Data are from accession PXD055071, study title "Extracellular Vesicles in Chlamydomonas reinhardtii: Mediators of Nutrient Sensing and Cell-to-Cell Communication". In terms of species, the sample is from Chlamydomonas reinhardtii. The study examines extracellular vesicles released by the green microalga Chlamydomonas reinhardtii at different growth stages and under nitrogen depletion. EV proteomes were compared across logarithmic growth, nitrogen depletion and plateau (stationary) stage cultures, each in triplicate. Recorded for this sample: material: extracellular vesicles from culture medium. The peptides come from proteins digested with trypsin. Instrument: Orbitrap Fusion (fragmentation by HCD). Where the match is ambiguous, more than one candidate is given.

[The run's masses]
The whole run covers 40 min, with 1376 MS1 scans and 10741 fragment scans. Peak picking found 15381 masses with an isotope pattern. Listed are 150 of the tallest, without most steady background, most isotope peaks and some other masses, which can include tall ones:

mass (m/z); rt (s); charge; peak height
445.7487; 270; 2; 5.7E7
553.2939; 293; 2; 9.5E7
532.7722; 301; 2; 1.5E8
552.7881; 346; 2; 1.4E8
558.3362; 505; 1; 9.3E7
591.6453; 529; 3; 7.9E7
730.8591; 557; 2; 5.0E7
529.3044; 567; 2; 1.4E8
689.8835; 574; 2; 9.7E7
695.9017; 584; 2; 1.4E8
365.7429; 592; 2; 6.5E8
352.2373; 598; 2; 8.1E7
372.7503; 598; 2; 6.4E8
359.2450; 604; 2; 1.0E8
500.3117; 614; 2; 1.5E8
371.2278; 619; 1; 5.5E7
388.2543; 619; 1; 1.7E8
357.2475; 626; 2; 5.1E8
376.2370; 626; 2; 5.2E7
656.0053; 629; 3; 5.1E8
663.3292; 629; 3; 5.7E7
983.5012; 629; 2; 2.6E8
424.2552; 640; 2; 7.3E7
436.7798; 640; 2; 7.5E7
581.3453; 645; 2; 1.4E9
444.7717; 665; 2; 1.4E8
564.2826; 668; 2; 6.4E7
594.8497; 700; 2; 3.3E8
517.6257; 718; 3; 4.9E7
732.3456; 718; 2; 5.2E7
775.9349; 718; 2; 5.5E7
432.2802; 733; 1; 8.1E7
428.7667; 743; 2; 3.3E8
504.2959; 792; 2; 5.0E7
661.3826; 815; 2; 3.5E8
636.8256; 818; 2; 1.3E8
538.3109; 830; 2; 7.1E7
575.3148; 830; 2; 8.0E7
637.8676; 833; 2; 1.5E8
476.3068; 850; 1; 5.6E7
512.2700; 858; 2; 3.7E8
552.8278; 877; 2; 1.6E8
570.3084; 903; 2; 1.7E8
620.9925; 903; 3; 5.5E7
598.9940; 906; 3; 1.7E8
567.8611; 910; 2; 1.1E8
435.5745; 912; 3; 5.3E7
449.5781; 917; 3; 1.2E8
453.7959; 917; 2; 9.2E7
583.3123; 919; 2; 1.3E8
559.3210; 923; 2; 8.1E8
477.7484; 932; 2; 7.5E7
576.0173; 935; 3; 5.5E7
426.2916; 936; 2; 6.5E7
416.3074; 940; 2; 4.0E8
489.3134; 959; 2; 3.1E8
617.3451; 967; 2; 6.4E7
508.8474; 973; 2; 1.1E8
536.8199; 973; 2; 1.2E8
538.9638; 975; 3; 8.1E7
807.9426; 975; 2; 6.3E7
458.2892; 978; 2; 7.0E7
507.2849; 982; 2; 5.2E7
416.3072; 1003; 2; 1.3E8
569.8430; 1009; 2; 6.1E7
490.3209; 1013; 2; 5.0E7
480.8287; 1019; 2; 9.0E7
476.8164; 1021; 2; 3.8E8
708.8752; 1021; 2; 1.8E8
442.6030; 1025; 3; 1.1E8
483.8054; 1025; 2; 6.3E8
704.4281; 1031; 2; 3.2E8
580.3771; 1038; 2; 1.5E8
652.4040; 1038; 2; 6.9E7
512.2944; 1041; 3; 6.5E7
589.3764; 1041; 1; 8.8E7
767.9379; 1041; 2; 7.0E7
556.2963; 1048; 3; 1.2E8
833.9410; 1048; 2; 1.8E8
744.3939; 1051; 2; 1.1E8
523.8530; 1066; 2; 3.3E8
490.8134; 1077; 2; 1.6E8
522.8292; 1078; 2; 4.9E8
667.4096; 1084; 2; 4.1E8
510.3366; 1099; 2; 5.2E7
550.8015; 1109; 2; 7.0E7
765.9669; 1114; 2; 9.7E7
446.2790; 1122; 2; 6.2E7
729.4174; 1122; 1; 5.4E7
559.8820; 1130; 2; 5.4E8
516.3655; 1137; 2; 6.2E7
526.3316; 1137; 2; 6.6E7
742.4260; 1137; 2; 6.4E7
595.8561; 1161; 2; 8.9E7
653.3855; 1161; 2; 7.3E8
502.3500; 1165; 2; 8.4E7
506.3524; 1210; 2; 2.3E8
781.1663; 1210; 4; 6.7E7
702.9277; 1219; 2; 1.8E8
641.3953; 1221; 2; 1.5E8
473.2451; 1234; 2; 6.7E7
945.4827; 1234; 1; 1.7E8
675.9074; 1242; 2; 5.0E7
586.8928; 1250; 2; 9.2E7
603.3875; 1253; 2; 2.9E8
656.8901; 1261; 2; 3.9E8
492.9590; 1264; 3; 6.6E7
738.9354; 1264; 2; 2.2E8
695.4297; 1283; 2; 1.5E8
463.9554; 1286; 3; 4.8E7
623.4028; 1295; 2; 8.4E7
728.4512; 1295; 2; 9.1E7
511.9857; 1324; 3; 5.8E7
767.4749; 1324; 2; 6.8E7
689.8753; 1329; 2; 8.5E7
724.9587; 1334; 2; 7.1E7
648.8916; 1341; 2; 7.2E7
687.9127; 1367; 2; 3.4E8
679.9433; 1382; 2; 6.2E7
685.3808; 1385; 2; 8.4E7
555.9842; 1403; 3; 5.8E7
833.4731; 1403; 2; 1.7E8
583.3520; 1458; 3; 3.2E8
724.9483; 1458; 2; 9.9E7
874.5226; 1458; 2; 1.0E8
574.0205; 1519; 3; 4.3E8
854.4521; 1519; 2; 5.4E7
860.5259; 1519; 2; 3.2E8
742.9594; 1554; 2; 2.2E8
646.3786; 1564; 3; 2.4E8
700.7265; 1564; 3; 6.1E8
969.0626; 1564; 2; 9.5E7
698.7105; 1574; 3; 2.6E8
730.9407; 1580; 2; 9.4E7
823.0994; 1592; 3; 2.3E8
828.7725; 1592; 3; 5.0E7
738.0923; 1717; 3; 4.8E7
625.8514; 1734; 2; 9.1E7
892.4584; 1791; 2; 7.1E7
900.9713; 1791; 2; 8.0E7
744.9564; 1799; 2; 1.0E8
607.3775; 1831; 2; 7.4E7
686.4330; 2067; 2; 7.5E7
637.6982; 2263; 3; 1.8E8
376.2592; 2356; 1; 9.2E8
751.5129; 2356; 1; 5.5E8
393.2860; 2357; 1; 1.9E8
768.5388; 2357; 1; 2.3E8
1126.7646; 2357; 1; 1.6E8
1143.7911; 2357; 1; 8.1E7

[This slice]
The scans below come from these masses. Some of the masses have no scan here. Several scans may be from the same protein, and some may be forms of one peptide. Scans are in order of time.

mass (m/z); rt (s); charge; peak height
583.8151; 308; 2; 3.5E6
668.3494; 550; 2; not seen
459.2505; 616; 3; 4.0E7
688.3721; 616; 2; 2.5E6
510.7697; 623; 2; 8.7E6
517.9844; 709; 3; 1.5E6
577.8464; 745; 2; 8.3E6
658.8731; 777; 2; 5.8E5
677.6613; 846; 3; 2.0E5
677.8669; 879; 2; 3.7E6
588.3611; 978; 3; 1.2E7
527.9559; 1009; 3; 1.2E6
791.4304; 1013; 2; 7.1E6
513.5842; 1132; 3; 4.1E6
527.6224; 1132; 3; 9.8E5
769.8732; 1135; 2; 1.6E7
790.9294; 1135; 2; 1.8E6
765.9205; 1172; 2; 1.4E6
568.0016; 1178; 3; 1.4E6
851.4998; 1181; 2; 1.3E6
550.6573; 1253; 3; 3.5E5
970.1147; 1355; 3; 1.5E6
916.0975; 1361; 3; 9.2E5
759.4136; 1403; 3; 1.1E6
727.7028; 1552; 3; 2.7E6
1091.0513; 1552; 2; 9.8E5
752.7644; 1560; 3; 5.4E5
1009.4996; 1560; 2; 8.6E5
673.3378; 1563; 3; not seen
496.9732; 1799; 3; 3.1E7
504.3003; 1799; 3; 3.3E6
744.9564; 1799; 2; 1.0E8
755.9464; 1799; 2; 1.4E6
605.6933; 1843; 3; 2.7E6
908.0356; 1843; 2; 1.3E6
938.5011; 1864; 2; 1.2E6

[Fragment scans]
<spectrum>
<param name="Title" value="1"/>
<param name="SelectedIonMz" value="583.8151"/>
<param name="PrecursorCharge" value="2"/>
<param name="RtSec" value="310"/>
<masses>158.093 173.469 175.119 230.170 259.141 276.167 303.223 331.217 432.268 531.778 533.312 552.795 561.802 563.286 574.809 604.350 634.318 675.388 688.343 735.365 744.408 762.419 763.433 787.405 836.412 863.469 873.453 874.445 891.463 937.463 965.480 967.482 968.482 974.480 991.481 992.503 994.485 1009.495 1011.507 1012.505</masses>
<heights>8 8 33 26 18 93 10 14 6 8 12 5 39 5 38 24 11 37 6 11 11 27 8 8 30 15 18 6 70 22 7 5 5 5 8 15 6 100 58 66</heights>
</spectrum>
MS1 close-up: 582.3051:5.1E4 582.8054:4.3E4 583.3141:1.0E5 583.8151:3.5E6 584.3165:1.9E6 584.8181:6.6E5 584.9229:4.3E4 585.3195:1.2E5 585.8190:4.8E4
Rank 1: (tmt)-TTTAASETR
Est. probability: 99%
Could also be: none
Assigned peaks: y2 at 276.167 | b7 at 891.463 | p-H2O²⁺ at 574.809 | b5 at 675.388 | y1 at 175.119 | y8 at 836.412 | b6 at 762.419 | whole tag at 230.170 | b4 at 604.350 | b7-H2O at 873.453 | y2-NH3 at 259.141 | a7 at 863.469 | b8 at 992.503 | b1 at 331.217 | b3 at 533.312 | b6-H2O at 744.408 | y6 at 634.318 | y7 at 735.365 | a1 at 303.223 | y1-NH3 at 158.093 | b2 at 432.268 | y5 at 563.286

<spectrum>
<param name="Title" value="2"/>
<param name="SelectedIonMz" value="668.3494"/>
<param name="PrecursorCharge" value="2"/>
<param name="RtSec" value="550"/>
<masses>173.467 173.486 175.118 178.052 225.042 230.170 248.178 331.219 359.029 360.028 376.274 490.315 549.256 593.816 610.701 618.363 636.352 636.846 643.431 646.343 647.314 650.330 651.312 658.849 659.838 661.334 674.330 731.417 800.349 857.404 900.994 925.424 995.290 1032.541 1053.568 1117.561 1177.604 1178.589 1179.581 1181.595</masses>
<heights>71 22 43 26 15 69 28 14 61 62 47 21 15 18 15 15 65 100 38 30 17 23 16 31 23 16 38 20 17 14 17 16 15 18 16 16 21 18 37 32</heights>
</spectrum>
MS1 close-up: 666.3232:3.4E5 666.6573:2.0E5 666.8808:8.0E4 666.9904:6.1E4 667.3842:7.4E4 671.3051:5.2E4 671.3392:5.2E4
Rank 1: unknown

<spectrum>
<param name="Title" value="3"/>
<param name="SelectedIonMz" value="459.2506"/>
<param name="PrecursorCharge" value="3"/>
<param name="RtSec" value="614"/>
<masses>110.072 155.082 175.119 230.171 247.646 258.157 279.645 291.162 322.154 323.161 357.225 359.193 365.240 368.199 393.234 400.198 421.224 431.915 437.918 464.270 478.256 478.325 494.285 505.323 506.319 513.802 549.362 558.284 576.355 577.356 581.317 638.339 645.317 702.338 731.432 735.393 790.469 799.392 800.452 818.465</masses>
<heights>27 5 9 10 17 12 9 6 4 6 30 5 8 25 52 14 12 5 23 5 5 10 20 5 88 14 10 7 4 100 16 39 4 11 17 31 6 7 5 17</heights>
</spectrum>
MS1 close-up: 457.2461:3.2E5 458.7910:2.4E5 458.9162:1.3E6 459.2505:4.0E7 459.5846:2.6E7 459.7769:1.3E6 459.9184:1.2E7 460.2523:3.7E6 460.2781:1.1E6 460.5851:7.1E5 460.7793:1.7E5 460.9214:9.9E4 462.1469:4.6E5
Rank 1: (tmt)-YLAPGSHVM(ox)R
Est. probability: 99%
Could also be: none
Assigned peaks: b3 at 577.356 | b2 at 506.319 | b1 at 393.234 | y6-CH4SO at 638.339 | y7-CH4SO at 735.393 | y3-CH4SO at 357.225 | immonium H at 110.072 | y7-CH4SO²⁺ at 368.199 | p-CH4SO³⁺ at 437.918 | y4-CH4SO at 494.285 | y4-CH4SO²⁺ at 247.646 | b6 at 818.465 | b5 at 731.432 | y5-CH4SO at 581.317 | y7²⁺ at 400.198 | y3 at 421.224 | y2-CH4SO at 258.157 | y6 at 702.338 | a3 at 549.362 | a2 at 478.325 | whole tag at 230.171 | y1 at 175.119 | y4²⁺ at 279.645 | a1 at 365.240 | y7 at 799.392 | y4 at 558.284 | a6 at 790.469 | y5-CH4SO²⁺ at 291.162 | y5²⁺ at 323.161 | b6-H2O at 800.452 | PG internal at 155.082 | y2 at 322.154 | y5 at 645.317

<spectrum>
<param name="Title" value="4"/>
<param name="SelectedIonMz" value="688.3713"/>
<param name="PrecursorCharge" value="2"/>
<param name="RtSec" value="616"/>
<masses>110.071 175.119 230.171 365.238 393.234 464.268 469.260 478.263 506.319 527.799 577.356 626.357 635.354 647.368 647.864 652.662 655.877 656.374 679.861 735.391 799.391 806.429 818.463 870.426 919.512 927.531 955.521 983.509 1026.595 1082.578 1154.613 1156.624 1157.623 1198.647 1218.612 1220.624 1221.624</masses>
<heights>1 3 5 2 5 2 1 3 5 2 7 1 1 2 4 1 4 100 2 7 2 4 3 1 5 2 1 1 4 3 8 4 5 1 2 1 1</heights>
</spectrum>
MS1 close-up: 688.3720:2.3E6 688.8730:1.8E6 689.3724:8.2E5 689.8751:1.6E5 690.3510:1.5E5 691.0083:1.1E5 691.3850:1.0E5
Same neutral mass as scan 3, at another charge and at about the same time. Recurring here: that scan's b1, b2, b3, b6, y1 and y7.
Rank 1: (tmt)-YLAPGSHVM(ox)R
Est. probability: 99%
Could also be: none
Assigned peaks: p-CH4SO²⁺ at 656.374 | b3 at 577.356 | y7-CH4SO at 735.391 | b2 at 506.319 | b1 at 393.234 | y9-CH4SO at 919.512 | whole tag at 230.171 | y8-CH4SO at 806.429 | b7²⁺ at 478.263 | y1 at 175.119 | b6 at 818.463 | a1 at 365.238 | y7 at 799.391 | p-NH3²⁺ at 679.861 | a7 at 927.531 | b8²⁺ at 527.799 | b7 at 955.521 | y9 at 983.509 | y8 at 870.426 | immonium H at 110.071 | b7-H2O²⁺ at 469.260

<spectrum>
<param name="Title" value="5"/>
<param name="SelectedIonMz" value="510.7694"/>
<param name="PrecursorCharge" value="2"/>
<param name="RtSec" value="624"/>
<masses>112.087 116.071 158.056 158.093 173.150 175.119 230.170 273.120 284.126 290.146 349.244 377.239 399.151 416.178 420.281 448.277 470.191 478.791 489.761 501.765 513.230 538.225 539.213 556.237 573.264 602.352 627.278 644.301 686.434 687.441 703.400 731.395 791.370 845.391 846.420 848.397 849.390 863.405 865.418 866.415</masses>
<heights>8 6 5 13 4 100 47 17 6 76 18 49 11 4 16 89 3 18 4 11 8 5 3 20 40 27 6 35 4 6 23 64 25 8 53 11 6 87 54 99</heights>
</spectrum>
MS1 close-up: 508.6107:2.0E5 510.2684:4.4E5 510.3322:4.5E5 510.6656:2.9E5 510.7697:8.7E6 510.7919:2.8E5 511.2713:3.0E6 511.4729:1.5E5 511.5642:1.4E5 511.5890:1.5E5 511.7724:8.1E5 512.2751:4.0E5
Rank 1: (tmt)-FAPGEDR
Est. probability: 95%
Could also be: none
Assigned peaks: y1 at 175.119 | b2 at 448.277 | y2 at 290.146 | b5 at 731.395 | b6 at 846.420 | b1 at 377.239 | whole tag at 230.170 | y5 at 573.264 | y6 at 644.301 | b4 at 602.352 | a5 at 703.400 | y5-NH3 at 556.237 | a1 at 349.244 | y2-NH3 at 273.120 | a2 at 420.281 | y1-NH3 at 158.093 | PGED internal at 399.151 | p-H2O²⁺ at 501.765 | immonium R-NH3 at 112.087 | PGE internal at 284.126 | y6-NH3 at 627.278

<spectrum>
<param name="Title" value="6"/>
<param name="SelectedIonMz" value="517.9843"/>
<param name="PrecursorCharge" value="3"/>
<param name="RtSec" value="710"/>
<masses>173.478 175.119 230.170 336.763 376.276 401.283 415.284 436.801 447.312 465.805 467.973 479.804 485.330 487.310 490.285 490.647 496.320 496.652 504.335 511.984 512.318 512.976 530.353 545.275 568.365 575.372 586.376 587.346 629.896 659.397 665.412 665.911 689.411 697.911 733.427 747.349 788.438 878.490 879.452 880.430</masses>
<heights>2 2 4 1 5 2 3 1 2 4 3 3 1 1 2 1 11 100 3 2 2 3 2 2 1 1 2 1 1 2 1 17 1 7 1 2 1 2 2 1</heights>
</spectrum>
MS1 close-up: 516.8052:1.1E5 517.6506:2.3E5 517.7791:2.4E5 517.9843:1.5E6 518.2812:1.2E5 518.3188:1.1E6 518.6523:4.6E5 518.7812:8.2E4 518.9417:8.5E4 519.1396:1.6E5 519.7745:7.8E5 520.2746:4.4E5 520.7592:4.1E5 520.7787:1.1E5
Rank 1: (tmt)-K(tmt)LEEM(ox)AK(tmt)
Est. probability: 90%
Could also be: none
Assigned peaks: p-CH4SO³⁺ at 496.652 | y1 at 376.276 | whole tag at 230.170 | b3²⁺ at 415.284 | b4²⁺ at 479.804 | y2 at 447.312 | p-NH3³⁺ at 512.318 | y3-CH4SO at 530.353 | y4-CH4SO at 659.397 | p-H2O³⁺ at 511.984 | y5-CH4SO at 788.438
Likely co-fragmented peptide: (tmt)-IAATM(ox)ENAQK(tmt) (3+), giving b3 at 485.330 | y2 at 504.335 | y3 at 575.372 | b4 at 586.376 | y4 at 689.411

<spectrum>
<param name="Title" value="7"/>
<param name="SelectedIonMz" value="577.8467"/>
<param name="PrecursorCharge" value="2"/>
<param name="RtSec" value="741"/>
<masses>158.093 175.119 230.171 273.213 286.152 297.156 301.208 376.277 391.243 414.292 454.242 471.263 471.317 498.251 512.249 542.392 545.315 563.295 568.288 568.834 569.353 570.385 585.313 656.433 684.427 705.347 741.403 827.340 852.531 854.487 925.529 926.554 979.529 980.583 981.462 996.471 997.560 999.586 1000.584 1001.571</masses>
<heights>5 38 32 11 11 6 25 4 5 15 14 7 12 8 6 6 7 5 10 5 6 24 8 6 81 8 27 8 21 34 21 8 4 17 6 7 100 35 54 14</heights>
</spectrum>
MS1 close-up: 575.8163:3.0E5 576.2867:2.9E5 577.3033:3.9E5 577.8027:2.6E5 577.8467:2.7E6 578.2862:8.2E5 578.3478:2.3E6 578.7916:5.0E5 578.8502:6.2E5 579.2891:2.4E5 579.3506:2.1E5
Rank 1: (tmt)-ALGVNPAQR
Est. probability: 99%
Could also be: none
Assigned peaks: b5 at 684.427 | y1 at 175.119 | y8 at 854.487 | whole tag at 230.171 | y7 at 741.403 | b1 at 301.208 | b4 at 570.385 | b8 at 980.583 | b2 at 414.292 | y4-NH3 at 454.242 | b3 at 471.317 | a1 at 273.213 | y2-NH3 at 286.152 | y5-NH3 at 568.288 | y5 at 585.313 | y4 at 471.263 | PAQ internal at 297.156 | a4 at 542.392 | a5 at 656.433 | y1-NH3 at 158.093

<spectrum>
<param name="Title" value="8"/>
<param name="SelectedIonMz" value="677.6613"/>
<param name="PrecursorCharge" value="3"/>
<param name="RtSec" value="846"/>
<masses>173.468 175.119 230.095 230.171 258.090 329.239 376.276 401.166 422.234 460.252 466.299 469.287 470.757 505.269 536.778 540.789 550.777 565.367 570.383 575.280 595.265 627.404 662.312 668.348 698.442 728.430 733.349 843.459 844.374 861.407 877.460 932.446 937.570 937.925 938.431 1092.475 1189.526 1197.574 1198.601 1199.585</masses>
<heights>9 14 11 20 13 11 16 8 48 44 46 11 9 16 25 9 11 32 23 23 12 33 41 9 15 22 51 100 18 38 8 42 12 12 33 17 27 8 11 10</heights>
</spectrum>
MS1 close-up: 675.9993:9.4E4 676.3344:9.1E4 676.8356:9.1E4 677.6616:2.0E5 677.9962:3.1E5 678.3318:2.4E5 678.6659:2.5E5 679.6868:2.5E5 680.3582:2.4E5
Rank 1: (tmt)-NAETMC(cam)EGDRFDK(tmt)
Est. probability: 60%
Could also be: none
Assigned peaks: whole tag at 230.171 | y12²⁺ at 844.374 | y1 at 376.276

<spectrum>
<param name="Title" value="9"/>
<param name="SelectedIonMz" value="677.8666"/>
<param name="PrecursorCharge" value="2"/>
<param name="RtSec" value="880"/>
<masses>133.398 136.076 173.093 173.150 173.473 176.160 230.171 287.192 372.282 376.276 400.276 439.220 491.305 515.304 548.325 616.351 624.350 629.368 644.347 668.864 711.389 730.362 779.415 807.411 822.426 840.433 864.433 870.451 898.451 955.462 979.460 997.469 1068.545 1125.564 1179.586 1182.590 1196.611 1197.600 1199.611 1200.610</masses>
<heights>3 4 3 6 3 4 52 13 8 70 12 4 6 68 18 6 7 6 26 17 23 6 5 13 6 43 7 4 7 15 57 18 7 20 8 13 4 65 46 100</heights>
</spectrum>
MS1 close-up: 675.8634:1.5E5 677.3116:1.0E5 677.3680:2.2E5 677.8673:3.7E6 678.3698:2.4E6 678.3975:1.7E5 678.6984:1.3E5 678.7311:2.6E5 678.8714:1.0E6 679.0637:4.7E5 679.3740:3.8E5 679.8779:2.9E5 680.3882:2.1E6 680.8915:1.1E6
Rank 1: (tmt)-GLDEYGDK(tmt)
Est. probability: 99%
Could also be: none
Assigned peaks: y1 at 376.276 | b3 at 515.304 | b7 at 979.460 | whole tag at 230.171 | y5 at 840.433 | b4 at 644.347 | y4 at 711.389 | y3 at 548.325 | p-H2O²⁺ at 668.864 | y6 at 955.462 | b1 at 287.192 | b5 at 807.411 | b2 at 400.276 | a2 at 372.282 | y7 at 1068.545 | b6 at 864.433 | y5-H2O at 822.426 | a4 at 616.351 | y2 at 491.305 | a5 at 779.415 | immonium Y at 136.076

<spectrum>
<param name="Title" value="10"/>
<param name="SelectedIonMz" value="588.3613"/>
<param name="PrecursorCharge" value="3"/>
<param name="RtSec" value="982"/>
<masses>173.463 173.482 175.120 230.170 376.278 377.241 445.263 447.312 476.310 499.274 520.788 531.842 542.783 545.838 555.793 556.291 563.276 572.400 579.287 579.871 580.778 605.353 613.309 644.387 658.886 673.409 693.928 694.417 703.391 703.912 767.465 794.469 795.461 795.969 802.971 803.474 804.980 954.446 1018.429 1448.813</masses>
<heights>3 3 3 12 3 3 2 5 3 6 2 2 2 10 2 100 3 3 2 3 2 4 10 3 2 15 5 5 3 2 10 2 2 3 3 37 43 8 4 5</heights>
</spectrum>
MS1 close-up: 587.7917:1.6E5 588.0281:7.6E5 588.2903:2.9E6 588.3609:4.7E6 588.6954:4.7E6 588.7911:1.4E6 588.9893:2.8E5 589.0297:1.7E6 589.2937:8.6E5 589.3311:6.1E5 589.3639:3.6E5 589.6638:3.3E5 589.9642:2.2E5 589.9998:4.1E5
Rank 1: (tmt)-FVEQK(tmt)PEAK(tmt)
Est. probability: 99%
Could also be: none
Assigned peaks: y4 at 673.409 | whole tag at 230.170 | b5²⁺ at 545.838 | y2 at 447.312 | y8²⁺ at 693.928 | b8²⁺ at 694.417 | b3 at 605.353 | b1 at 377.241 | y1 at 376.278 | y6²⁺ at 579.871 | y7²⁺ at 644.387 | b2 at 476.310 | b7²⁺ at 658.886

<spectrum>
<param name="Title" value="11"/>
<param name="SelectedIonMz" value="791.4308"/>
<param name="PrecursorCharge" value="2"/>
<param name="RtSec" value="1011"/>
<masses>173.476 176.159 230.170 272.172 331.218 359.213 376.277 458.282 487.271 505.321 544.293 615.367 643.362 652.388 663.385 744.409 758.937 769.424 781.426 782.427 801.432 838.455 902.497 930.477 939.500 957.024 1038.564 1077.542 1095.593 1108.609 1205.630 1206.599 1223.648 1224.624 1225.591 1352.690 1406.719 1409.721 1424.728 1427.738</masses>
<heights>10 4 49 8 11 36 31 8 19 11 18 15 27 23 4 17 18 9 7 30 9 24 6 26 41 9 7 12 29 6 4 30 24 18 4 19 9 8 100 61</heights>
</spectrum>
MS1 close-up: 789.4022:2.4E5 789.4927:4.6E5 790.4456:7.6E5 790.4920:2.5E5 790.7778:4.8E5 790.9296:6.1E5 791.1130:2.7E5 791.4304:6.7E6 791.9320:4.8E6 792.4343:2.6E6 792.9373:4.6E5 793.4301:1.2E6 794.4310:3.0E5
Rank 1: (tmt)-EQGVTGEFEK(tmt)
Est. probability: 99%
Could also be: none
Assigned peaks: whole tag at 230.170 | y6 at 939.500 | b1 at 359.213 | y1 at 376.277 | p-H2O²⁺ at 782.427 | b9 at 1206.599 | y8 at 1095.593 | b4 at 643.362 | b7 at 930.477 | y5 at 838.455 | y9 at 1223.648 | y3 at 652.388 | b2 at 487.271 | b3 at 544.293 | b5 at 744.409 | a4 at 615.367 | b8 at 1077.542 | y2 at 505.321 | a1 at 331.218 | b6 at 801.432 | y7 at 1038.564 | y4 at 781.426 | y9-H2O at 1205.630

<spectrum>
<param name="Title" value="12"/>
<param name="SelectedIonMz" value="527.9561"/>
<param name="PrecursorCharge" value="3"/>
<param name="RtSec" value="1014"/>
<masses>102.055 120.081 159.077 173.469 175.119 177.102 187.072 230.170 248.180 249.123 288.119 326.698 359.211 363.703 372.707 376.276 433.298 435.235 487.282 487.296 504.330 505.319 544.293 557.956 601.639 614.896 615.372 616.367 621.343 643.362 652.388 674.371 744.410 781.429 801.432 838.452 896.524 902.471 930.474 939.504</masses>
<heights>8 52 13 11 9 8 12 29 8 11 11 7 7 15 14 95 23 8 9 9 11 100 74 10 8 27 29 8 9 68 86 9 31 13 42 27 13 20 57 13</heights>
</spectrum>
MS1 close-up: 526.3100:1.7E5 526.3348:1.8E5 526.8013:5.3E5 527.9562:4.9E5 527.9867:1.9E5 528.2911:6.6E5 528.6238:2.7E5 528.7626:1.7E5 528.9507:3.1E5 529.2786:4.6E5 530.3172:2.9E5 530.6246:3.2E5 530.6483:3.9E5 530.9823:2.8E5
Same neutral mass as scan 11, in a different charge state and at about the same time. The peaks in common include scan 11's b6, b7, y1, y2, y3, y4, y5 and y6.
Rank 1: (tmt)-EQGVTGEFEK(tmt)
Est. probability: 99%
Could also be: none
Assigned peaks: y2 at 505.319 | y1 at 376.276 | y3 at 652.388 | b3 at 544.293 | b4 at 643.362 | b7 at 930.474 | immonium F at 120.081 | b6 at 801.432 | b5 at 744.410 | whole tag at 230.170 | y5 at 838.452 | y4 at 781.429 | y6 at 939.504 | TG internal at 159.077 | GE internal at 187.072 | TGE internal at 288.119 | immonium E at 102.055 | y3²⁺ at 326.698 | b1 at 359.211

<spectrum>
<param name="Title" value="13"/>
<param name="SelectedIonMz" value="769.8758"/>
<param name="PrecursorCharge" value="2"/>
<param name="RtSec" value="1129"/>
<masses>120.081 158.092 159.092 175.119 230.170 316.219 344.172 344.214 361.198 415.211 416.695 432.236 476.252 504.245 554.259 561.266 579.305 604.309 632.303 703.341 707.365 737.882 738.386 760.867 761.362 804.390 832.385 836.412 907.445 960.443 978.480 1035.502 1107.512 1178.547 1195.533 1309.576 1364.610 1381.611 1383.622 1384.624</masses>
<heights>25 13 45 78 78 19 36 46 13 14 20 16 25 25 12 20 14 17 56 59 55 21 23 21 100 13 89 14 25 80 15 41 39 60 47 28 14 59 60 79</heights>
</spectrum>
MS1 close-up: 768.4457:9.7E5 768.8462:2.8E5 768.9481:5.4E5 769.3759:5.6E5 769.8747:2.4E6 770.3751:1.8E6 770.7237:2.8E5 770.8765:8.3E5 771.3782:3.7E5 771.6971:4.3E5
Rank 1: (tmt)-NC(cam)GAAEQFAWR
Est. probability: 99%
Could also be: none
Assigned peaks: p-NH3²⁺ at 761.362 | b6 at 832.385 | b7 at 960.443 | y1 at 175.119 | whole tag at 230.170 | b9 at 1178.547 | b5 at 703.341 | b4 at 632.303 | y5 at 707.365 | y10 at 1195.533 | b1 at 344.214 | immonium W at 159.092 | y9 at 1035.502 | b8 at 1107.512 | y2-NH3 at 344.172 | immonium F at 120.081 | b2 at 504.245 | a2 at 476.252 | y7 at 907.445 | p-H2O²⁺ at 760.867 | b3 at 561.266 | a1 at 316.219 | a4 at 604.309 | y3 at 432.236 | y8 at 978.480 | y3-NH3 at 415.211 | y4 at 579.305 | y6 at 836.412 | a6 at 804.390 | y1-NH3 at 158.092 | y2 at 361.198

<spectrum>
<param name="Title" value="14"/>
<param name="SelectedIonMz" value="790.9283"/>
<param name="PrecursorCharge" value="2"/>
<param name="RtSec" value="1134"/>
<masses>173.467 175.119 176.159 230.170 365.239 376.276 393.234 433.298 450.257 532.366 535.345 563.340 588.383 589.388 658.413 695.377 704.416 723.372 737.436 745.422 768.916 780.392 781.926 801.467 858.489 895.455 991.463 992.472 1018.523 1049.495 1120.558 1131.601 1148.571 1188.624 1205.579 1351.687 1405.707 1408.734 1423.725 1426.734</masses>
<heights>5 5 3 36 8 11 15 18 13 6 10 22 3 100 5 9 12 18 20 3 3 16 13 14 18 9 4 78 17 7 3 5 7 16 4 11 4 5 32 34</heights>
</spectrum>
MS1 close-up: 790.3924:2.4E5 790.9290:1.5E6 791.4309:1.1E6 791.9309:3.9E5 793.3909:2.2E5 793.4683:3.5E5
Rank 1: (tmt)-YGLC(cam)GPN(deam)GVGK(tmt)
Est. probability: 99%
Could also be: none
Assigned peaks: y4 at 589.388 | b7 at 992.472 | whole tag at 230.170 | b3 at 563.340 | y7 at 858.489 | b4 at 723.372 | y2 at 433.298 | y8 at 1018.523 | y10 at 1188.624 | b5 at 780.392 | b1 at 393.234 | y6 at 801.467 | p-H2O²⁺ at 781.926 | b2 at 450.257 | y5 at 704.416 | y1 at 376.276 | a3 at 535.345 | a4 at 695.377 | a1 at 365.239 | b9 at 1148.571 | b8 at 1049.495 | y3 at 532.366 | y9 at 1131.601 | b10 at 1205.579

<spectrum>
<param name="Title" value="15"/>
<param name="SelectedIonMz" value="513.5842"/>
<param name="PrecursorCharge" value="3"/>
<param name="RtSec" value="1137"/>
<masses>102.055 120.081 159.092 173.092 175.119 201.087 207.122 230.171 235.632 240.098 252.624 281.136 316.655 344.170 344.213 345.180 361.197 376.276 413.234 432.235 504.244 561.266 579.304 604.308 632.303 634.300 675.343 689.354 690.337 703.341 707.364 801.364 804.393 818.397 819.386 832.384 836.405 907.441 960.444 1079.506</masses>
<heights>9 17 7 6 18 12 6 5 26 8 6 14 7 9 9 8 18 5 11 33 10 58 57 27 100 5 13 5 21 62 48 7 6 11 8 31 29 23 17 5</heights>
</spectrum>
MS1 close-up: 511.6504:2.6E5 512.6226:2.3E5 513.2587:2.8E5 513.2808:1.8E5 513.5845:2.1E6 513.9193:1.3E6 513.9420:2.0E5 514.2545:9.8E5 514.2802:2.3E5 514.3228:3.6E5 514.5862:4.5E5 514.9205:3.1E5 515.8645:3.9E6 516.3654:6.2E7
The same neutral mass as scan 13, at another charge and at about the same time. Recurring here: that scan's b7, y1, y2, y3, y4, y5, y6 and y7.
Rank 1: (tmt)-NC(cam)GAAEQFAWR
Est. probability: 99%
Could also be: none
Assigned peaks: b4 at 632.303 | b5 at 703.341 | b3 at 561.266 | y4 at 579.304 | y5 at 707.364 | y3 at 432.235 | b6 at 832.384 | y6 at 836.405 | a4 at 604.308 | y7 at 907.441 | y5-NH3 at 690.337 | y1 at 175.119 | y2 at 361.197 | b7 at 960.444 | immonium F at 120.081 | a5 at 675.343 | AE internal at 201.087 | y6-H2O at 818.397 | b2 at 504.244 | immonium E at 102.055 | y2-NH3 at 344.170 | b1 at 344.213 | y6-NH3 at 819.386 | immonium W at 159.092 | a6 at 804.393 | AE-CO internal at 173.092 | whole tag at 230.171

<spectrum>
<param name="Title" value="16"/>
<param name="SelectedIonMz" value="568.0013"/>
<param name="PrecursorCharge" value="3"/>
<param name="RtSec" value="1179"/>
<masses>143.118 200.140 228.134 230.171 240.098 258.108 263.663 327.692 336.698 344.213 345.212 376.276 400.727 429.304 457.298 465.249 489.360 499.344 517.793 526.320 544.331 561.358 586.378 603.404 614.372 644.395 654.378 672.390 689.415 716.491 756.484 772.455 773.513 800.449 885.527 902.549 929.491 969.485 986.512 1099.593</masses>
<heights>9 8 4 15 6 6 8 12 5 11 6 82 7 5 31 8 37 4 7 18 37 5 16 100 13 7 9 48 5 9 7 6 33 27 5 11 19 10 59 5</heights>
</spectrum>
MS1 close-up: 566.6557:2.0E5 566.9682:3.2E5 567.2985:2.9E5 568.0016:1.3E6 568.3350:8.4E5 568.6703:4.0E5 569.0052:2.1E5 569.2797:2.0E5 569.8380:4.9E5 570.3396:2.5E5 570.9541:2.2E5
Rank 1: (tmt)-NLSQQEGINIK(tmt)
Est. probability: 99%
Could also be: none
Assigned peaks: y3 at 603.404 | y1 at 376.276 | b7 at 986.512 | b4 at 672.390 | y2 at 489.360 | b3 at 544.331 | y5 at 773.513 | b2 at 457.298 | b5 at 800.449 | b6 at 929.491 | b3-H2O at 526.320 | y3-NH3 at 586.378 | whole tag at 230.171 | b1 at 344.213 | y6 at 902.549 | b7-NH3 at 969.485 | b4-H2O at 654.378 | y4 at 716.491 | IN-CO internal at 200.140 | a4 at 644.395 | y5-NH3 at 756.484 | QE-H2O internal at 240.098 | QE internal at 258.108 | a5 at 772.455 | b8 at 1099.593 | a2 at 429.304 | y6-NH3 at 885.527 | IN internal at 228.134

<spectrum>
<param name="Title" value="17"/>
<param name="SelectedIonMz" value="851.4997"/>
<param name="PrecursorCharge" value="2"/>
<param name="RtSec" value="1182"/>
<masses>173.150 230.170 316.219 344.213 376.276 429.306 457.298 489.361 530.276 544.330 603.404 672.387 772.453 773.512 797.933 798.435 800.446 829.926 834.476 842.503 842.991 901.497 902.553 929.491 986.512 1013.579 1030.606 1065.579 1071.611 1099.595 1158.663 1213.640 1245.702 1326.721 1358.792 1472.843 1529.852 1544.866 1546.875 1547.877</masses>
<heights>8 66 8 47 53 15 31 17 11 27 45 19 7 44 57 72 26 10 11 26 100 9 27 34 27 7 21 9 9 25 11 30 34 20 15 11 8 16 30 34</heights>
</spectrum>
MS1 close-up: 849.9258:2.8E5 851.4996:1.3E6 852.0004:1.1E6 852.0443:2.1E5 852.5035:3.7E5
The same neutral mass as scan 16, at another charge and at about the same time. Recurring here: that scan's b6, b7, b8, y1, y2, y3, y5 and y6.
Rank 1: (tmt)-NLSQQEGINIK(tmt)
Est. probability: 99%
Could also be: none
Assigned peaks: p-NH3²⁺ at 842.991 | whole tag at 230.170 | y1 at 376.276 | b1 at 344.213 | y3 at 603.404 | y5 at 773.512 | b6 at 929.491 | y9 at 1245.702 | b2 at 457.298 | b9 at 1213.640 | b3 at 544.330 | b7 at 986.512 | y6 at 902.553 | b5 at 800.446 | b8 at 1099.595 | y7 at 1030.606 | b10 at 1326.721 | b4 at 672.387 | y2 at 489.361 | y10 at 1358.792 | a2 at 429.306 | y8 at 1158.663 | a6 at 901.497 | a1 at 316.219 | y7-NH3 at 1013.579 | a5 at 772.453

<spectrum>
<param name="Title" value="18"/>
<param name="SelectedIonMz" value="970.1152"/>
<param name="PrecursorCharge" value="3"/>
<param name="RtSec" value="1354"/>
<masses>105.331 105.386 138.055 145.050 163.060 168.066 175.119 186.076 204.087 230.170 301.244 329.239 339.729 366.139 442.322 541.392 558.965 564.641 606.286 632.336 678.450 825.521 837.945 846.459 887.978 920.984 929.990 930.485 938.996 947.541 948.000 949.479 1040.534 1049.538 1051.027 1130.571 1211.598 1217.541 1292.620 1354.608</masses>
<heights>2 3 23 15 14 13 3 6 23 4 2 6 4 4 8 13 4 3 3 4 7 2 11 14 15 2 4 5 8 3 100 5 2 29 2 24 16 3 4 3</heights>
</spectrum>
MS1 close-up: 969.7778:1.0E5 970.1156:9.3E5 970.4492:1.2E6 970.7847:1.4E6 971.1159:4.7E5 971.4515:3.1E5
Rank 1: (tmt)-VLVHFFN(HexNAc2Hex5)GSASER
Est. probability: 90%
Could also be: none
Assigned peaks: Y1²⁺ at 948.000 | Y2²⁺ at 1049.538 | Y3²⁺ at 1130.571 | oxonium HexNAc at 204.087 | oxonium HexNAc fragment at 138.055 | Y4²⁺ at 1211.598 | Y0²⁺ at 846.459 | oxonium HexNAc-2H2O at 168.066 | b3 at 541.392 | b2 at 442.322 | b4 at 678.450 | oxonium HexNAc-H2O at 186.076 | b1 at 329.239 | Y1³⁺ at 632.336 | oxonium HexHexNAc at 366.139 | whole tag at 230.170 | b4²⁺ at 339.729 | Y5²⁺ at 1292.620 | y1 at 175.119 | y6 at 606.286 | Y0³⁺ at 564.641 | a1 at 301.244 | b5 at 825.521

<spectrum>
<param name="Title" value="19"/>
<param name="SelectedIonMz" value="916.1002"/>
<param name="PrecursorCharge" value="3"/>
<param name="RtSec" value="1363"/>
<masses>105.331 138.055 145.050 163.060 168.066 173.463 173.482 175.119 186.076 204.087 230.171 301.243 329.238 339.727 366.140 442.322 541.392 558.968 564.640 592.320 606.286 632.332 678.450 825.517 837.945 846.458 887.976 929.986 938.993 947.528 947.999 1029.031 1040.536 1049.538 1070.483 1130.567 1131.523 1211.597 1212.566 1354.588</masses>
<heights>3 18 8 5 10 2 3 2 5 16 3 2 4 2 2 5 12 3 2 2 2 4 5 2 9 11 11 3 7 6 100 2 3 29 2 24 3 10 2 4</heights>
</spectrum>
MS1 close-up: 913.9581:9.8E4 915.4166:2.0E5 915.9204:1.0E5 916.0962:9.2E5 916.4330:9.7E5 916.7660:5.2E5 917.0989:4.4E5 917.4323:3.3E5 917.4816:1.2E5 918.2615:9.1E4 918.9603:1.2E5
Rank 1: (tmt)-VLVHFFN(HexNAc2Hex4)GSASER
Est. probability: 90%
Could also be: none
Assigned peaks: Y1²⁺ at 947.999 | Y2²⁺ at 1049.538 | Y3²⁺ at 1130.567 | oxonium HexNAc fragment at 138.055 | oxonium HexNAc at 204.087 | b3 at 541.392 | Y0²⁺ at 846.458 | oxonium HexNAc-2H2O at 168.066 | Y4²⁺ at 1211.597 | b2 at 442.322 | oxonium HexNAc-H2O at 186.076 | b4 at 678.450 | b1 at 329.238 | Y1³⁺ at 632.332 | whole tag at 230.171 | a1 at 301.243 | b4²⁺ at 339.727 | Y0³⁺ at 564.640 | y1 at 175.119 | oxonium HexHexNAc at 366.140 | y6 at 606.286 | b5 at 825.517

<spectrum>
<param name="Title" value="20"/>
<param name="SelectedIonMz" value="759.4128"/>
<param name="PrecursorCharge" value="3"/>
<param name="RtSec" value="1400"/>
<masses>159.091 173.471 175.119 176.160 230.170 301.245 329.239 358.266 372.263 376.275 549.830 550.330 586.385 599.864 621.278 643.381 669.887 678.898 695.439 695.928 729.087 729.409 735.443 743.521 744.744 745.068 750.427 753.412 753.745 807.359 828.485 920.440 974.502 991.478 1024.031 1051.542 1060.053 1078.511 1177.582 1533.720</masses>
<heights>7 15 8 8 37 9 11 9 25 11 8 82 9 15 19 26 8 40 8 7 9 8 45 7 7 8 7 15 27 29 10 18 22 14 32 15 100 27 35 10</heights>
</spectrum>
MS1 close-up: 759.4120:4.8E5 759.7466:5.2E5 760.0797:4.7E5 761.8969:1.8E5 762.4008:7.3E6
Rank 1: (tmt)-VK(tmt)PGSD(cam)VSALWC(cam)QTGR
Est. probability: 40%
Could also be: (tmt)-VK(tmt)GPSD(cam)VSALWC(cam)QTGR 10%
The order of two neighbouring residues is in doubt.
Assigned peaks, taking the likeliest candidate: b6²⁺ at 550.330 | b10²⁺ at 735.443 | b9²⁺ at 678.898 | whole tag at 230.170 | y10 at 1177.582 | y6 at 807.359 | y9 at 1078.511 | p-NH3³⁺ at 753.745 | b8²⁺ at 643.381 | y15²⁺ at 974.502 | y5 at 621.278 | y7 at 920.440 | p-H2O³⁺ at 753.412 | b7²⁺ at 599.864 | y8 at 991.478 | b1 at 329.239 | b11²⁺ at 828.485 | a1 at 301.245 | b9-H2O²⁺ at 669.887 | y1 at 175.119 | immonium W at 159.091

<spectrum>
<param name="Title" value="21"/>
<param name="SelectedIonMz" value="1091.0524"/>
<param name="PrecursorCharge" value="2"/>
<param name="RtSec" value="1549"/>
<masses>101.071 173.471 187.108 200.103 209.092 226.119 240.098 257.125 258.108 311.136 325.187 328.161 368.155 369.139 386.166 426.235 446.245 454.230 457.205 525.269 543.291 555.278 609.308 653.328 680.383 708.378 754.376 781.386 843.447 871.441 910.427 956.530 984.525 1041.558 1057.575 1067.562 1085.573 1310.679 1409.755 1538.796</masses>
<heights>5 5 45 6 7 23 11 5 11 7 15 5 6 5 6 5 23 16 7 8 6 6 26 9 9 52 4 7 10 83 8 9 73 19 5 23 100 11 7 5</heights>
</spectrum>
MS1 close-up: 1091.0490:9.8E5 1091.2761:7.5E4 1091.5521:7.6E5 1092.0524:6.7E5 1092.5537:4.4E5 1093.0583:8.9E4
Rank 1: (tmt)-TDYVYITPQVEAQQEPA
Est. probability: 99%
Could also be: none
Assigned peaks: b7 at 1085.573 | b5 at 871.441 | b6 at 984.525 | b4 at 708.378 | y2 at 187.108 | b3 at 609.308 | b7-H2O at 1067.562 | PQ internal at 226.119 | b2 at 446.245 | PQVE internal at 454.230 | PQV internal at 325.187 | QE-H2O internal at 240.098 | QE internal at 258.108 | b9 at 1310.679 | a5 at 843.447 | a4 at 680.383 | PQVEAQ internal at 653.328 | a6 at 956.530 | PQVEA internal at 525.269 | EAQQ internal at 457.205 | b10 at 1409.755 | AQ internal at 200.103 | QQE-H2O internal at 368.155 | QQE internal at 386.166 | AQQ internal at 328.161 | a7 at 1057.575 | immonium Q at 101.071 | b11 at 1538.796 | QQ internal at 257.125 | TPQV internal at 426.235

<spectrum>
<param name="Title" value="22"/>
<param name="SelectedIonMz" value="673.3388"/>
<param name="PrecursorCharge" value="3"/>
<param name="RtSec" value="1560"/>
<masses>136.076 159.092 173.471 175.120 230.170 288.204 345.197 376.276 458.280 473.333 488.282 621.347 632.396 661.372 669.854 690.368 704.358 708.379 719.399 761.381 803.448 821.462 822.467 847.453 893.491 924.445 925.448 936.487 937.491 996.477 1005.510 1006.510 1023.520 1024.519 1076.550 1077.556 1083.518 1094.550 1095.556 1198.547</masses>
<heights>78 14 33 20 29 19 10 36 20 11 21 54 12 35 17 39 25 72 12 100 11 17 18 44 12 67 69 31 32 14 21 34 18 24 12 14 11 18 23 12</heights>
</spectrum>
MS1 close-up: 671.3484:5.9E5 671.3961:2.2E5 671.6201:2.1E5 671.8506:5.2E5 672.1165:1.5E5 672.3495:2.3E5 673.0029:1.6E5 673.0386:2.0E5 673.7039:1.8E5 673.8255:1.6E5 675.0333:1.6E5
Rank 1: (tmt)-DLYSLDSAYGSEAELR
Est. probability: 99%
Could also be: none
Assigned peaks: y7 at 761.381 | immonium Y at 136.076 | b4 at 708.379 | y8+i at 925.448 | y8 at 924.445 | b3 at 621.347 | b4-H2O at 690.368 | b6+i at 937.491 | b6 at 936.487 | whole tag at 230.170 | y6 at 704.358 | b8+i at 1095.556 | b7-H2O at 1005.510 | y4 at 488.282 | y1 at 175.120 | b2 at 458.280 | y2 at 288.204 | b8 at 1094.550 | b7 at 1023.520 | b5 at 821.462 | b8-H2O+i at 1077.556 | b8-H2O at 1076.550 | b5-H2O at 803.448 | b1 at 345.197

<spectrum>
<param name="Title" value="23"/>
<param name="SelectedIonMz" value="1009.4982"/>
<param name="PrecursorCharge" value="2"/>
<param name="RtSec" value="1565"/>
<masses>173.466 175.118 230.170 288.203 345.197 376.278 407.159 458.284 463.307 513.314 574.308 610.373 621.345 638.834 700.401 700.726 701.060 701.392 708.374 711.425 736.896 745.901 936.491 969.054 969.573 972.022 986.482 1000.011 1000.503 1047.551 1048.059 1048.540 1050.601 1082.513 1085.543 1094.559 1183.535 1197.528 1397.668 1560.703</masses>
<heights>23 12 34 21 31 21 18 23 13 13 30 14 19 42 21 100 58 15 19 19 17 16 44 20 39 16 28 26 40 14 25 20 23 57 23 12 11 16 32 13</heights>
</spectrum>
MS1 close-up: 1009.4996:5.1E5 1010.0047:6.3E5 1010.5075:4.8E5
Same neutral mass as scan 22, at another charge and at about the same time. Shared peaks include that scan's b1, b2, b3, b4, b6, b8, y1 and y2.
Rank 1: (tmt)-DLYSLDSAYGSEAELR
Est. probability: 99%
Could also be: none
Assigned peaks: y10 at 1082.513 | b6 at 936.491 | p-H2O²⁺ at 1000.503 | whole tag at 230.170 | y13 at 1397.668 | b1 at 345.197 | b2 at 458.284 | y2 at 288.203 | b4 at 708.374 | b3 at 621.345 | y11 at 1197.528 | y14 at 1560.703 | y1 at 175.118 | b8 at 1094.559

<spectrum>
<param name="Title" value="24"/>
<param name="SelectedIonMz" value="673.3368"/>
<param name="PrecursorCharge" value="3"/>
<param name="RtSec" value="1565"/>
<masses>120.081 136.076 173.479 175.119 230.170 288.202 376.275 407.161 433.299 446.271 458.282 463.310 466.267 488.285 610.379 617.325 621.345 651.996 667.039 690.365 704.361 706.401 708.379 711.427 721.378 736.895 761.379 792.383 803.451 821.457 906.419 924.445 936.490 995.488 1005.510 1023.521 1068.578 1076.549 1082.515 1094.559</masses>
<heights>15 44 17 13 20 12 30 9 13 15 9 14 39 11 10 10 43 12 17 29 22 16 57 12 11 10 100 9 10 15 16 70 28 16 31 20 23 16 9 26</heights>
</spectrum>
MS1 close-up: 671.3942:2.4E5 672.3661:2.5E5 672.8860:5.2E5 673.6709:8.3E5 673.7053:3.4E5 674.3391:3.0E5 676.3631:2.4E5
The same precursor as scan 22 and at about the same time. The peaks in common include that scan's b7, b8, y1, y2, y4, y6, y7 and y8.
Rank 1: (tmt)-DLYSLDSAYGSEAELR
Est. probability: 99%
Could also be: none
Assigned peaks: y7 at 761.379 | y8 at 924.445 | b4 at 708.379 | immonium Y at 136.076 | b3 at 621.345 | b7-H2O at 1005.510 | b4-H2O at 690.365 | b6 at 936.490 | b8 at 1094.559 | y6 at 704.361 | whole tag at 230.170 | b7 at 1023.521 | b8-H2O at 1076.549 | y9 at 995.488 | b5 at 821.457 | y1 at 175.119 | y2 at 288.202 | y4 at 488.285 | y5 at 617.325 | b5-H2O at 803.451 | y10 at 1082.515 | b2 at 458.282

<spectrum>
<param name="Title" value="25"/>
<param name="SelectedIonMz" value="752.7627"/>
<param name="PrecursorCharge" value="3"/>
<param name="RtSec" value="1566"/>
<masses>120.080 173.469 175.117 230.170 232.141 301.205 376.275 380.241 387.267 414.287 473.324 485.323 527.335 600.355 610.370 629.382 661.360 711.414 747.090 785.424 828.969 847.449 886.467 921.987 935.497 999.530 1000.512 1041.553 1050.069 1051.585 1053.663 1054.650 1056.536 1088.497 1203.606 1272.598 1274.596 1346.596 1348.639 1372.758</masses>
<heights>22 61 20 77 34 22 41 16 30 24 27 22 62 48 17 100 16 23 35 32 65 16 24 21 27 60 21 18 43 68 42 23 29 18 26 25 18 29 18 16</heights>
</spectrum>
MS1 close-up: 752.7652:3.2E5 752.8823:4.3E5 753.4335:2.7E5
Rank 1: (tmt)-AIAN(deam)GQVDGFPPK(tmt)DVLR
Est. probability: 99%
Could also be: none
Assigned peaks: y9²⁺ at 629.382 | whole tag at 230.170 | y13²⁺ at 828.969 | y7²⁺ at 527.335 | b8 at 999.530 | b4 at 600.355 | y7 at 1053.663 | p-NH3³⁺ at 747.090 | b6 at 785.424 | y3 at 387.267 | b9 at 1056.536 | b14²⁺ at 935.497 | b10 at 1203.606 | b2 at 414.287 | y14²⁺ at 886.467 | immonium F at 120.080 | b3 at 485.323 | b1 at 301.205 | y15²⁺ at 921.987 | y1 at 175.117 | y10 at 1372.758

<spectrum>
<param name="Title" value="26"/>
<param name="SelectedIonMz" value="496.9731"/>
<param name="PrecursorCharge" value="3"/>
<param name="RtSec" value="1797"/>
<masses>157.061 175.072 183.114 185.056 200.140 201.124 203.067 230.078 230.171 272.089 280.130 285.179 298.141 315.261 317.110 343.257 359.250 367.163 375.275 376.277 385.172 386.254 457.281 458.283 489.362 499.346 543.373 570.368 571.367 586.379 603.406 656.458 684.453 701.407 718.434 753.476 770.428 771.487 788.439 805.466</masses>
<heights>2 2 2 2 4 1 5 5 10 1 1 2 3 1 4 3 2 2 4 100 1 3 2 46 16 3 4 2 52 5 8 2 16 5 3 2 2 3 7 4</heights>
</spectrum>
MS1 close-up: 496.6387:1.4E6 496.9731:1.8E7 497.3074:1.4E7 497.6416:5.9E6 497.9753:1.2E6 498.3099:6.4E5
Rank 1: (tmt)-LDILSDNIK(tmt)
Est. probability: 99%
Could also be: none
Assigned peaks: y1 at 376.277 | b3 at 571.367 | b2 at 458.283 | b4 at 684.453 | y2 at 489.362 | whole tag at 230.171 | y3 at 603.406 | y5-NH3 at 788.439 | y3-NH3 at 586.379 | SD internal at 203.067 | y4-NH3 at 701.407 | DN internal at 230.078 | SDN internal at 317.110 | y5 at 805.466 | a3 at 543.373 | b5 at 771.487 | y4 at 718.434 | b1 at 343.257 | SD-CO internal at 175.072 | b5-H2O at 753.476 | LS-H2O internal at 183.114 | SD-H2O internal at 185.056 | y1-NH3 at 359.250 | a4 at 656.458 | a1 at 315.261 | LS internal at 201.124

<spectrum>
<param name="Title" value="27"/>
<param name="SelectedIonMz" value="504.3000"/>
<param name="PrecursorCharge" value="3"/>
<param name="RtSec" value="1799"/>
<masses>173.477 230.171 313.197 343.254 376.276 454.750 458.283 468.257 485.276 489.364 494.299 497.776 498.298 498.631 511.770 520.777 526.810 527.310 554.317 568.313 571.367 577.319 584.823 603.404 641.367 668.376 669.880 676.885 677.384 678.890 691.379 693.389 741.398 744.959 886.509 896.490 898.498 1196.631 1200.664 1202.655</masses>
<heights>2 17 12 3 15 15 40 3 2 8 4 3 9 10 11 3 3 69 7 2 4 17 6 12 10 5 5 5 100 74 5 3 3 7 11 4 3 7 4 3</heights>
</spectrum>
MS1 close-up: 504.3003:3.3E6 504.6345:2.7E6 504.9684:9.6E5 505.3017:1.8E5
Compared with scan 26, this peptide measures about 21.98 Da heavier. Recurring here: that scan's b1, b2, b3, y1, y2 and y3.
Rank 1: (tmt)-LDILSDNIK(tmt) + a sodium ion in place of a proton (+21.982 Da) (site open)
Est. probability: 90%
Could also be: none
Assigned peaks: y7²⁺ at 527.310 | b2 at 458.283 | whole tag at 230.171 | y1 at 376.276 | y3 at 603.404 | p-NH3³⁺ at 498.631 | p-H2O³⁺ at 498.298 | y2 at 489.364 | y8²⁺ at 584.823 | b3 at 571.367 | b1 at 343.254

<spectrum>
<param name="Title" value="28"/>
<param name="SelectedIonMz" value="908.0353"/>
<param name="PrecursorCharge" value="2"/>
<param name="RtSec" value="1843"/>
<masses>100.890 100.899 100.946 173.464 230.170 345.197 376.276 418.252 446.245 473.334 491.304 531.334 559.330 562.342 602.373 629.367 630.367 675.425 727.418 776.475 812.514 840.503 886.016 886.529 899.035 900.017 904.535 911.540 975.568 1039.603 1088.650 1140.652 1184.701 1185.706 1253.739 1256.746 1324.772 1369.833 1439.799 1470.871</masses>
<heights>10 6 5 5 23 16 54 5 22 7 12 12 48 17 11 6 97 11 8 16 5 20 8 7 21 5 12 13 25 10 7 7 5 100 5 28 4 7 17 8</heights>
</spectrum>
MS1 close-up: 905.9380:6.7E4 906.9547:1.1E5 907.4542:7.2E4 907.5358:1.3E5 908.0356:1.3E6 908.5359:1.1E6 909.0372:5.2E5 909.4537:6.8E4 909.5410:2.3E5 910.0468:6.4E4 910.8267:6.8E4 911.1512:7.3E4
Rank 1: (tmt)-DTLAPIAQTLADK(tmt)
Est. probability: 99%
Could also be: none
Assigned peaks: y9 at 1185.706 | b4 at 630.367 | y1 at 376.276 | b3 at 559.330 | y10 at 1256.746 | y7 at 975.568 | whole tag at 230.170 | b2 at 446.245 | p-H2O²⁺ at 899.035 | b6 at 840.503 | y3 at 562.342 | b12 at 1439.799 | b1 at 345.197 | y5 at 776.475 | b7 at 911.540 | a3 at 531.334 | y6 at 904.535 | y2 at 491.304 | a4 at 602.373 | y4 at 675.425 | b8 at 1039.603 | y12 at 1470.871 | b5 at 727.418 | y8 at 1088.650 | y11 at 1369.833 | y6-H2O at 886.529 | b9 at 1140.652 | a2 at 418.252 | b10 at 1253.739 | a6 at 812.514 | b11 at 1324.772

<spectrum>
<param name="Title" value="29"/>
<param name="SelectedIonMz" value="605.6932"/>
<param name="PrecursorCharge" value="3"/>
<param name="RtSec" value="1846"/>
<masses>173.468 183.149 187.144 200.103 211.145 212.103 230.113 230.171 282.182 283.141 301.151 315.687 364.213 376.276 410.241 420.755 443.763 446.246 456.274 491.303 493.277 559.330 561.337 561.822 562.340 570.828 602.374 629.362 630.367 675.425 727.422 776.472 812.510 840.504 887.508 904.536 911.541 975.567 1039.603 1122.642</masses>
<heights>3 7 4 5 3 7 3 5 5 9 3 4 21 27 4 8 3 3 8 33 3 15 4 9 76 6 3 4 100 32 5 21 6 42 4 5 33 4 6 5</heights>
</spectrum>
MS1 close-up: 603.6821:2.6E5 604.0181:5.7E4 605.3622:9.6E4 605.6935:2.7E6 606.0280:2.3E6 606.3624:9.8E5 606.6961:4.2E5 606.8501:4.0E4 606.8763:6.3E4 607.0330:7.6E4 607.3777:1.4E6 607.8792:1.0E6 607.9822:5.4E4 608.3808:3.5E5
Same neutral mass as scan 28, in a different charge state and at about the same time. Shared peaks include that scan's b8, y1, y2, y3, y4, y5, y6 and y7.
Rank 1: (tmt)-DTLAPIAQTLADK(tmt)
Est. probability: 99%
Could also be: none
Assigned peaks: b4 at 630.367 | y3 at 562.340 | b6 at 840.504 | b7 at 911.541 | y2 at 491.303 | y4 at 675.425 | y1 at 376.276 | y5 at 776.472 | b3 at 559.330 | AQT-H2O internal at 283.141 | QT-H2O internal at 212.103 | PI-CO internal at 183.149 | a6 at 812.510 | b8 at 1039.603 | LAP internal at 282.182 | AQ internal at 200.103 | whole tag at 230.171 | y6 at 904.536 | b9-H2O at 1122.642 | b5 at 727.422 | y6-NH3 at 887.508 | y7 at 975.567 | PIAQ internal at 410.241 | b2 at 446.246 | PI internal at 211.145 | QT internal at 230.113 | a4 at 602.374 | AQT internal at 301.151 | y6-H2O²⁺ at 443.763

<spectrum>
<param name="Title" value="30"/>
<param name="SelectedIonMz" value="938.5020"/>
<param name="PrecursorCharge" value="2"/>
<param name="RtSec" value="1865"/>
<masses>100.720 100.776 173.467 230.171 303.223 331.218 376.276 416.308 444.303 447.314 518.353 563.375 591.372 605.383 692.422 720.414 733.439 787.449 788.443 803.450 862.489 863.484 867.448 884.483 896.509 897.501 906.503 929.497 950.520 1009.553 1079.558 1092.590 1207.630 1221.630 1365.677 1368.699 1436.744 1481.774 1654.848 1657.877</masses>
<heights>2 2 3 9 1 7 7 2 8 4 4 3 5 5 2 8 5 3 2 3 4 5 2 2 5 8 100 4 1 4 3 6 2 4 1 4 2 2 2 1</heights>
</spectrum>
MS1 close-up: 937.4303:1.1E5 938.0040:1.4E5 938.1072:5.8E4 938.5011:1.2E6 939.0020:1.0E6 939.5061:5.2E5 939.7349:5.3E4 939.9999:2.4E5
Rank 1: (tmt)-TLFEM(ox)FEQSAAK(tmt)
Est. probability: 99%
Could also be: none
Assigned peaks: p-CH4SO²⁺ at 906.503 | whole tag at 230.171 | b2 at 444.303 | b4 at 720.414 | y1 at 376.276 | b1 at 331.218 | y8-CH4SO at 1092.590 | b3 at 591.372 | y4 at 605.383 | y5 at 733.439 | y7 at 1009.553 | y10-CH4SO at 1368.699 | y9-CH4SO at 1221.630 | y2 at 447.314 | y3 at 518.353 | y6 at 862.489 | p-H2O²⁺ at 929.497 | b5-CH4SO at 803.450 | b7-CH4SO at 1079.558 | a3 at 563.375 | a4 at 692.422 | b8-CH4SO at 1207.630 | b5 at 867.448 | a2 at 416.308 | a1 at 303.223 | b6-CH4SO at 950.520

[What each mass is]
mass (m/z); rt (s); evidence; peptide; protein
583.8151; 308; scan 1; (tmt)-TTTAASETR; Hydroxyproline-rich cell wall protein (A0A2K3CSD7)
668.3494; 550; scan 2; unlabelled; -
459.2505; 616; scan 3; (tmt)-YLAPGSHVM(ox)R; Hydroxyproline-rich cell wall protein (A0A2K3CSD7)
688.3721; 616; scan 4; (tmt)-YLAPGSHVM(ox)R; Hydroxyproline-rich cell wall protein (A0A2K3CSD7)
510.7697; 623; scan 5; (tmt)-FAPGEDR; Elongation factor 3 (A8ISZ1)
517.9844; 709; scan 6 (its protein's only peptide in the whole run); (tmt)-K(tmt)LEEM(ox)AK(tmt); Phosphoglycerate kinase, chloroplastic (P41758) (rests on one peptide)
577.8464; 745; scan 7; (tmt)-ALGVNPAQR; Long-chain-fatty-acid--CoA ligase (A0A2K3CZB8)
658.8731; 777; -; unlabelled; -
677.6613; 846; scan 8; (tmt)-NAETMC(cam)EGDRFDK(tmt) (uncertain); KAP, if the peptide is right
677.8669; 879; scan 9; (tmt)-GLDEYGDK(tmt); Peptidase M11 gametolysin domain-containing protein (A0A2K3DEM9)
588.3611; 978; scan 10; (tmt)-FVEQK(tmt)PEAK(tmt); Elongation factor 3 (A8ISZ1)
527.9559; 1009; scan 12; (tmt)-EQGVTGEFEK(tmt); Long-chain-fatty-acid--CoA ligase (A0A2K3CZB8)
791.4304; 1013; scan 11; (tmt)-EQGVTGEFEK(tmt); Long-chain-fatty-acid--CoA ligase (A0A2K3CZB8)
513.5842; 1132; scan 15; (tmt)-NC(cam)GAAEQFAWR; Peptidase M11 gametolysin domain-containing protein (A0A2K3DEM9)
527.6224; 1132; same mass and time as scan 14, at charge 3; (tmt)-YGLC(cam)GPN(deam)GVGK(tmt); Elongation factor 3 (A8ISZ1)
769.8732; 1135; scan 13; (tmt)-NC(cam)GAAEQFAWR; Peptidase M11 gametolysin domain-containing protein (A0A2K3DEM9)
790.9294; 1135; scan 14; (tmt)-YGLC(cam)GPN(deam)GVGK(tmt); Elongation factor 3 (A8ISZ1)
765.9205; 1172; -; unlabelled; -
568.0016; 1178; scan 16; (tmt)-NLSQQEGINIK(tmt); KAP
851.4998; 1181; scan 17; (tmt)-NLSQQEGINIK(tmt); KAP
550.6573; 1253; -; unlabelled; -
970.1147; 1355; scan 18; (tmt)-VLVHFFN(HexNAc2Hex5)GSASER; Peptidase M11 gametolysin domain-containing protein (A0A2K3DEM9)
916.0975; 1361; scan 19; (tmt)-VLVHFFN(HexNAc2Hex4)GSASER; Peptidase M11 gametolysin domain-containing protein (A0A2K3DEM9)
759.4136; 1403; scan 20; (tmt)-VK(tmt)PGSD(cam)VSALWC(cam)QTGR (only a guess); Hydroxyproline-rich cell wall protein (A0A2K3CSD7), if the peptide is right
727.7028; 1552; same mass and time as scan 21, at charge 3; (tmt)-TDYVYITPQVEAQQEPA; Peptidase M11 gametolysin domain-containing protein (A0A2K3DEM9)
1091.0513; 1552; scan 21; (tmt)-TDYVYITPQVEAQQEPA; Peptidase M11 gametolysin domain-containing protein (A0A2K3DEM9)
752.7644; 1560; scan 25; (tmt)-AIAN(deam)GQVDGFPPK(tmt)DVLR; Elongation factor 3 (A8ISZ1)
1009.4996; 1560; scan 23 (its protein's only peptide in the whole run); (tmt)-DLYSLDSAYGSEAELR; Alpha-amylase (A0A2K3DGK5) (rests on one peptide)
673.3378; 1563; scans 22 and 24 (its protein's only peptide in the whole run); (tmt)-DLYSLDSAYGSEAELR; Alpha-amylase (A0A2K3DGK5) (rests on one peptide)
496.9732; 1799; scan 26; (tmt)-LDILSDNIK(tmt); Hydroxyproline-rich cell wall protein (A0A2K3CSD7)
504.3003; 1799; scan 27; (tmt)-LDILSDNIK(tmt) and a sodium ion in place of a proton (+21.982 Da), position not fixed by the fragments; Hydroxyproline-rich cell wall protein (A0A2K3CSD7)
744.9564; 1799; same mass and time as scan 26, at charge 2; (tmt)-LDILSDNIK(tmt); Hydroxyproline-rich cell wall protein (A0A2K3CSD7)
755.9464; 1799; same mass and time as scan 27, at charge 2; (tmt)-LDILSDNIK(tmt) and a sodium ion in place of a proton (+21.982 Da), position not fixed by the fragments; Hydroxyproline-rich cell wall protein (A0A2K3CSD7)
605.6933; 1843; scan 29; (tmt)-DTLAPIAQTLADK(tmt); Elongation factor 3 (A8ISZ1)
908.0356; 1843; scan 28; (tmt)-DTLAPIAQTLADK(tmt); Elongation factor 3 (A8ISZ1)
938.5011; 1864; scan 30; (tmt)-TLFEM(ox)FEQSAAK(tmt); Long-chain-fatty-acid--CoA ligase (A0A2K3CZB8)

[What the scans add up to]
- Scans 1, 3, 4, 26 and 27: 3 peptides of Hydroxyproline-rich cell wall protein (CHLRE_16g693600v5, A0A2K3CSD7). These scans cover residues 26-53 of its 385 residues. Scan 20 may belong here too.
- Scans 5, 10, 14, 25, 28 and 29: 5 peptides of Elongation factor 3 (CHLRE_04g222700v5, A8ISZ1). These scans cover residues 412-424, 473-483, 489-505, 649-657 and 781-787 of its 1053 residues.
- Scans 7, 11, 12 and 30: 3 peptides of Long-chain-fatty-acid--CoA ligase (CHLRE_13g566650v5, A0A2K3CZB8). These scans cover residues 46-57, 99-107 and 579-588 of its 672 residues.
- Scans 9, 13, 15, 18, 19 and 21: 4 peptides of Peptidase M11 gametolysin domain-containing protein (CHLRE_09g396772v5, A0A2K3DEM9). These scans cover residues 57-73, 221-231, 311-318 and 426-438 of its 1035 residues.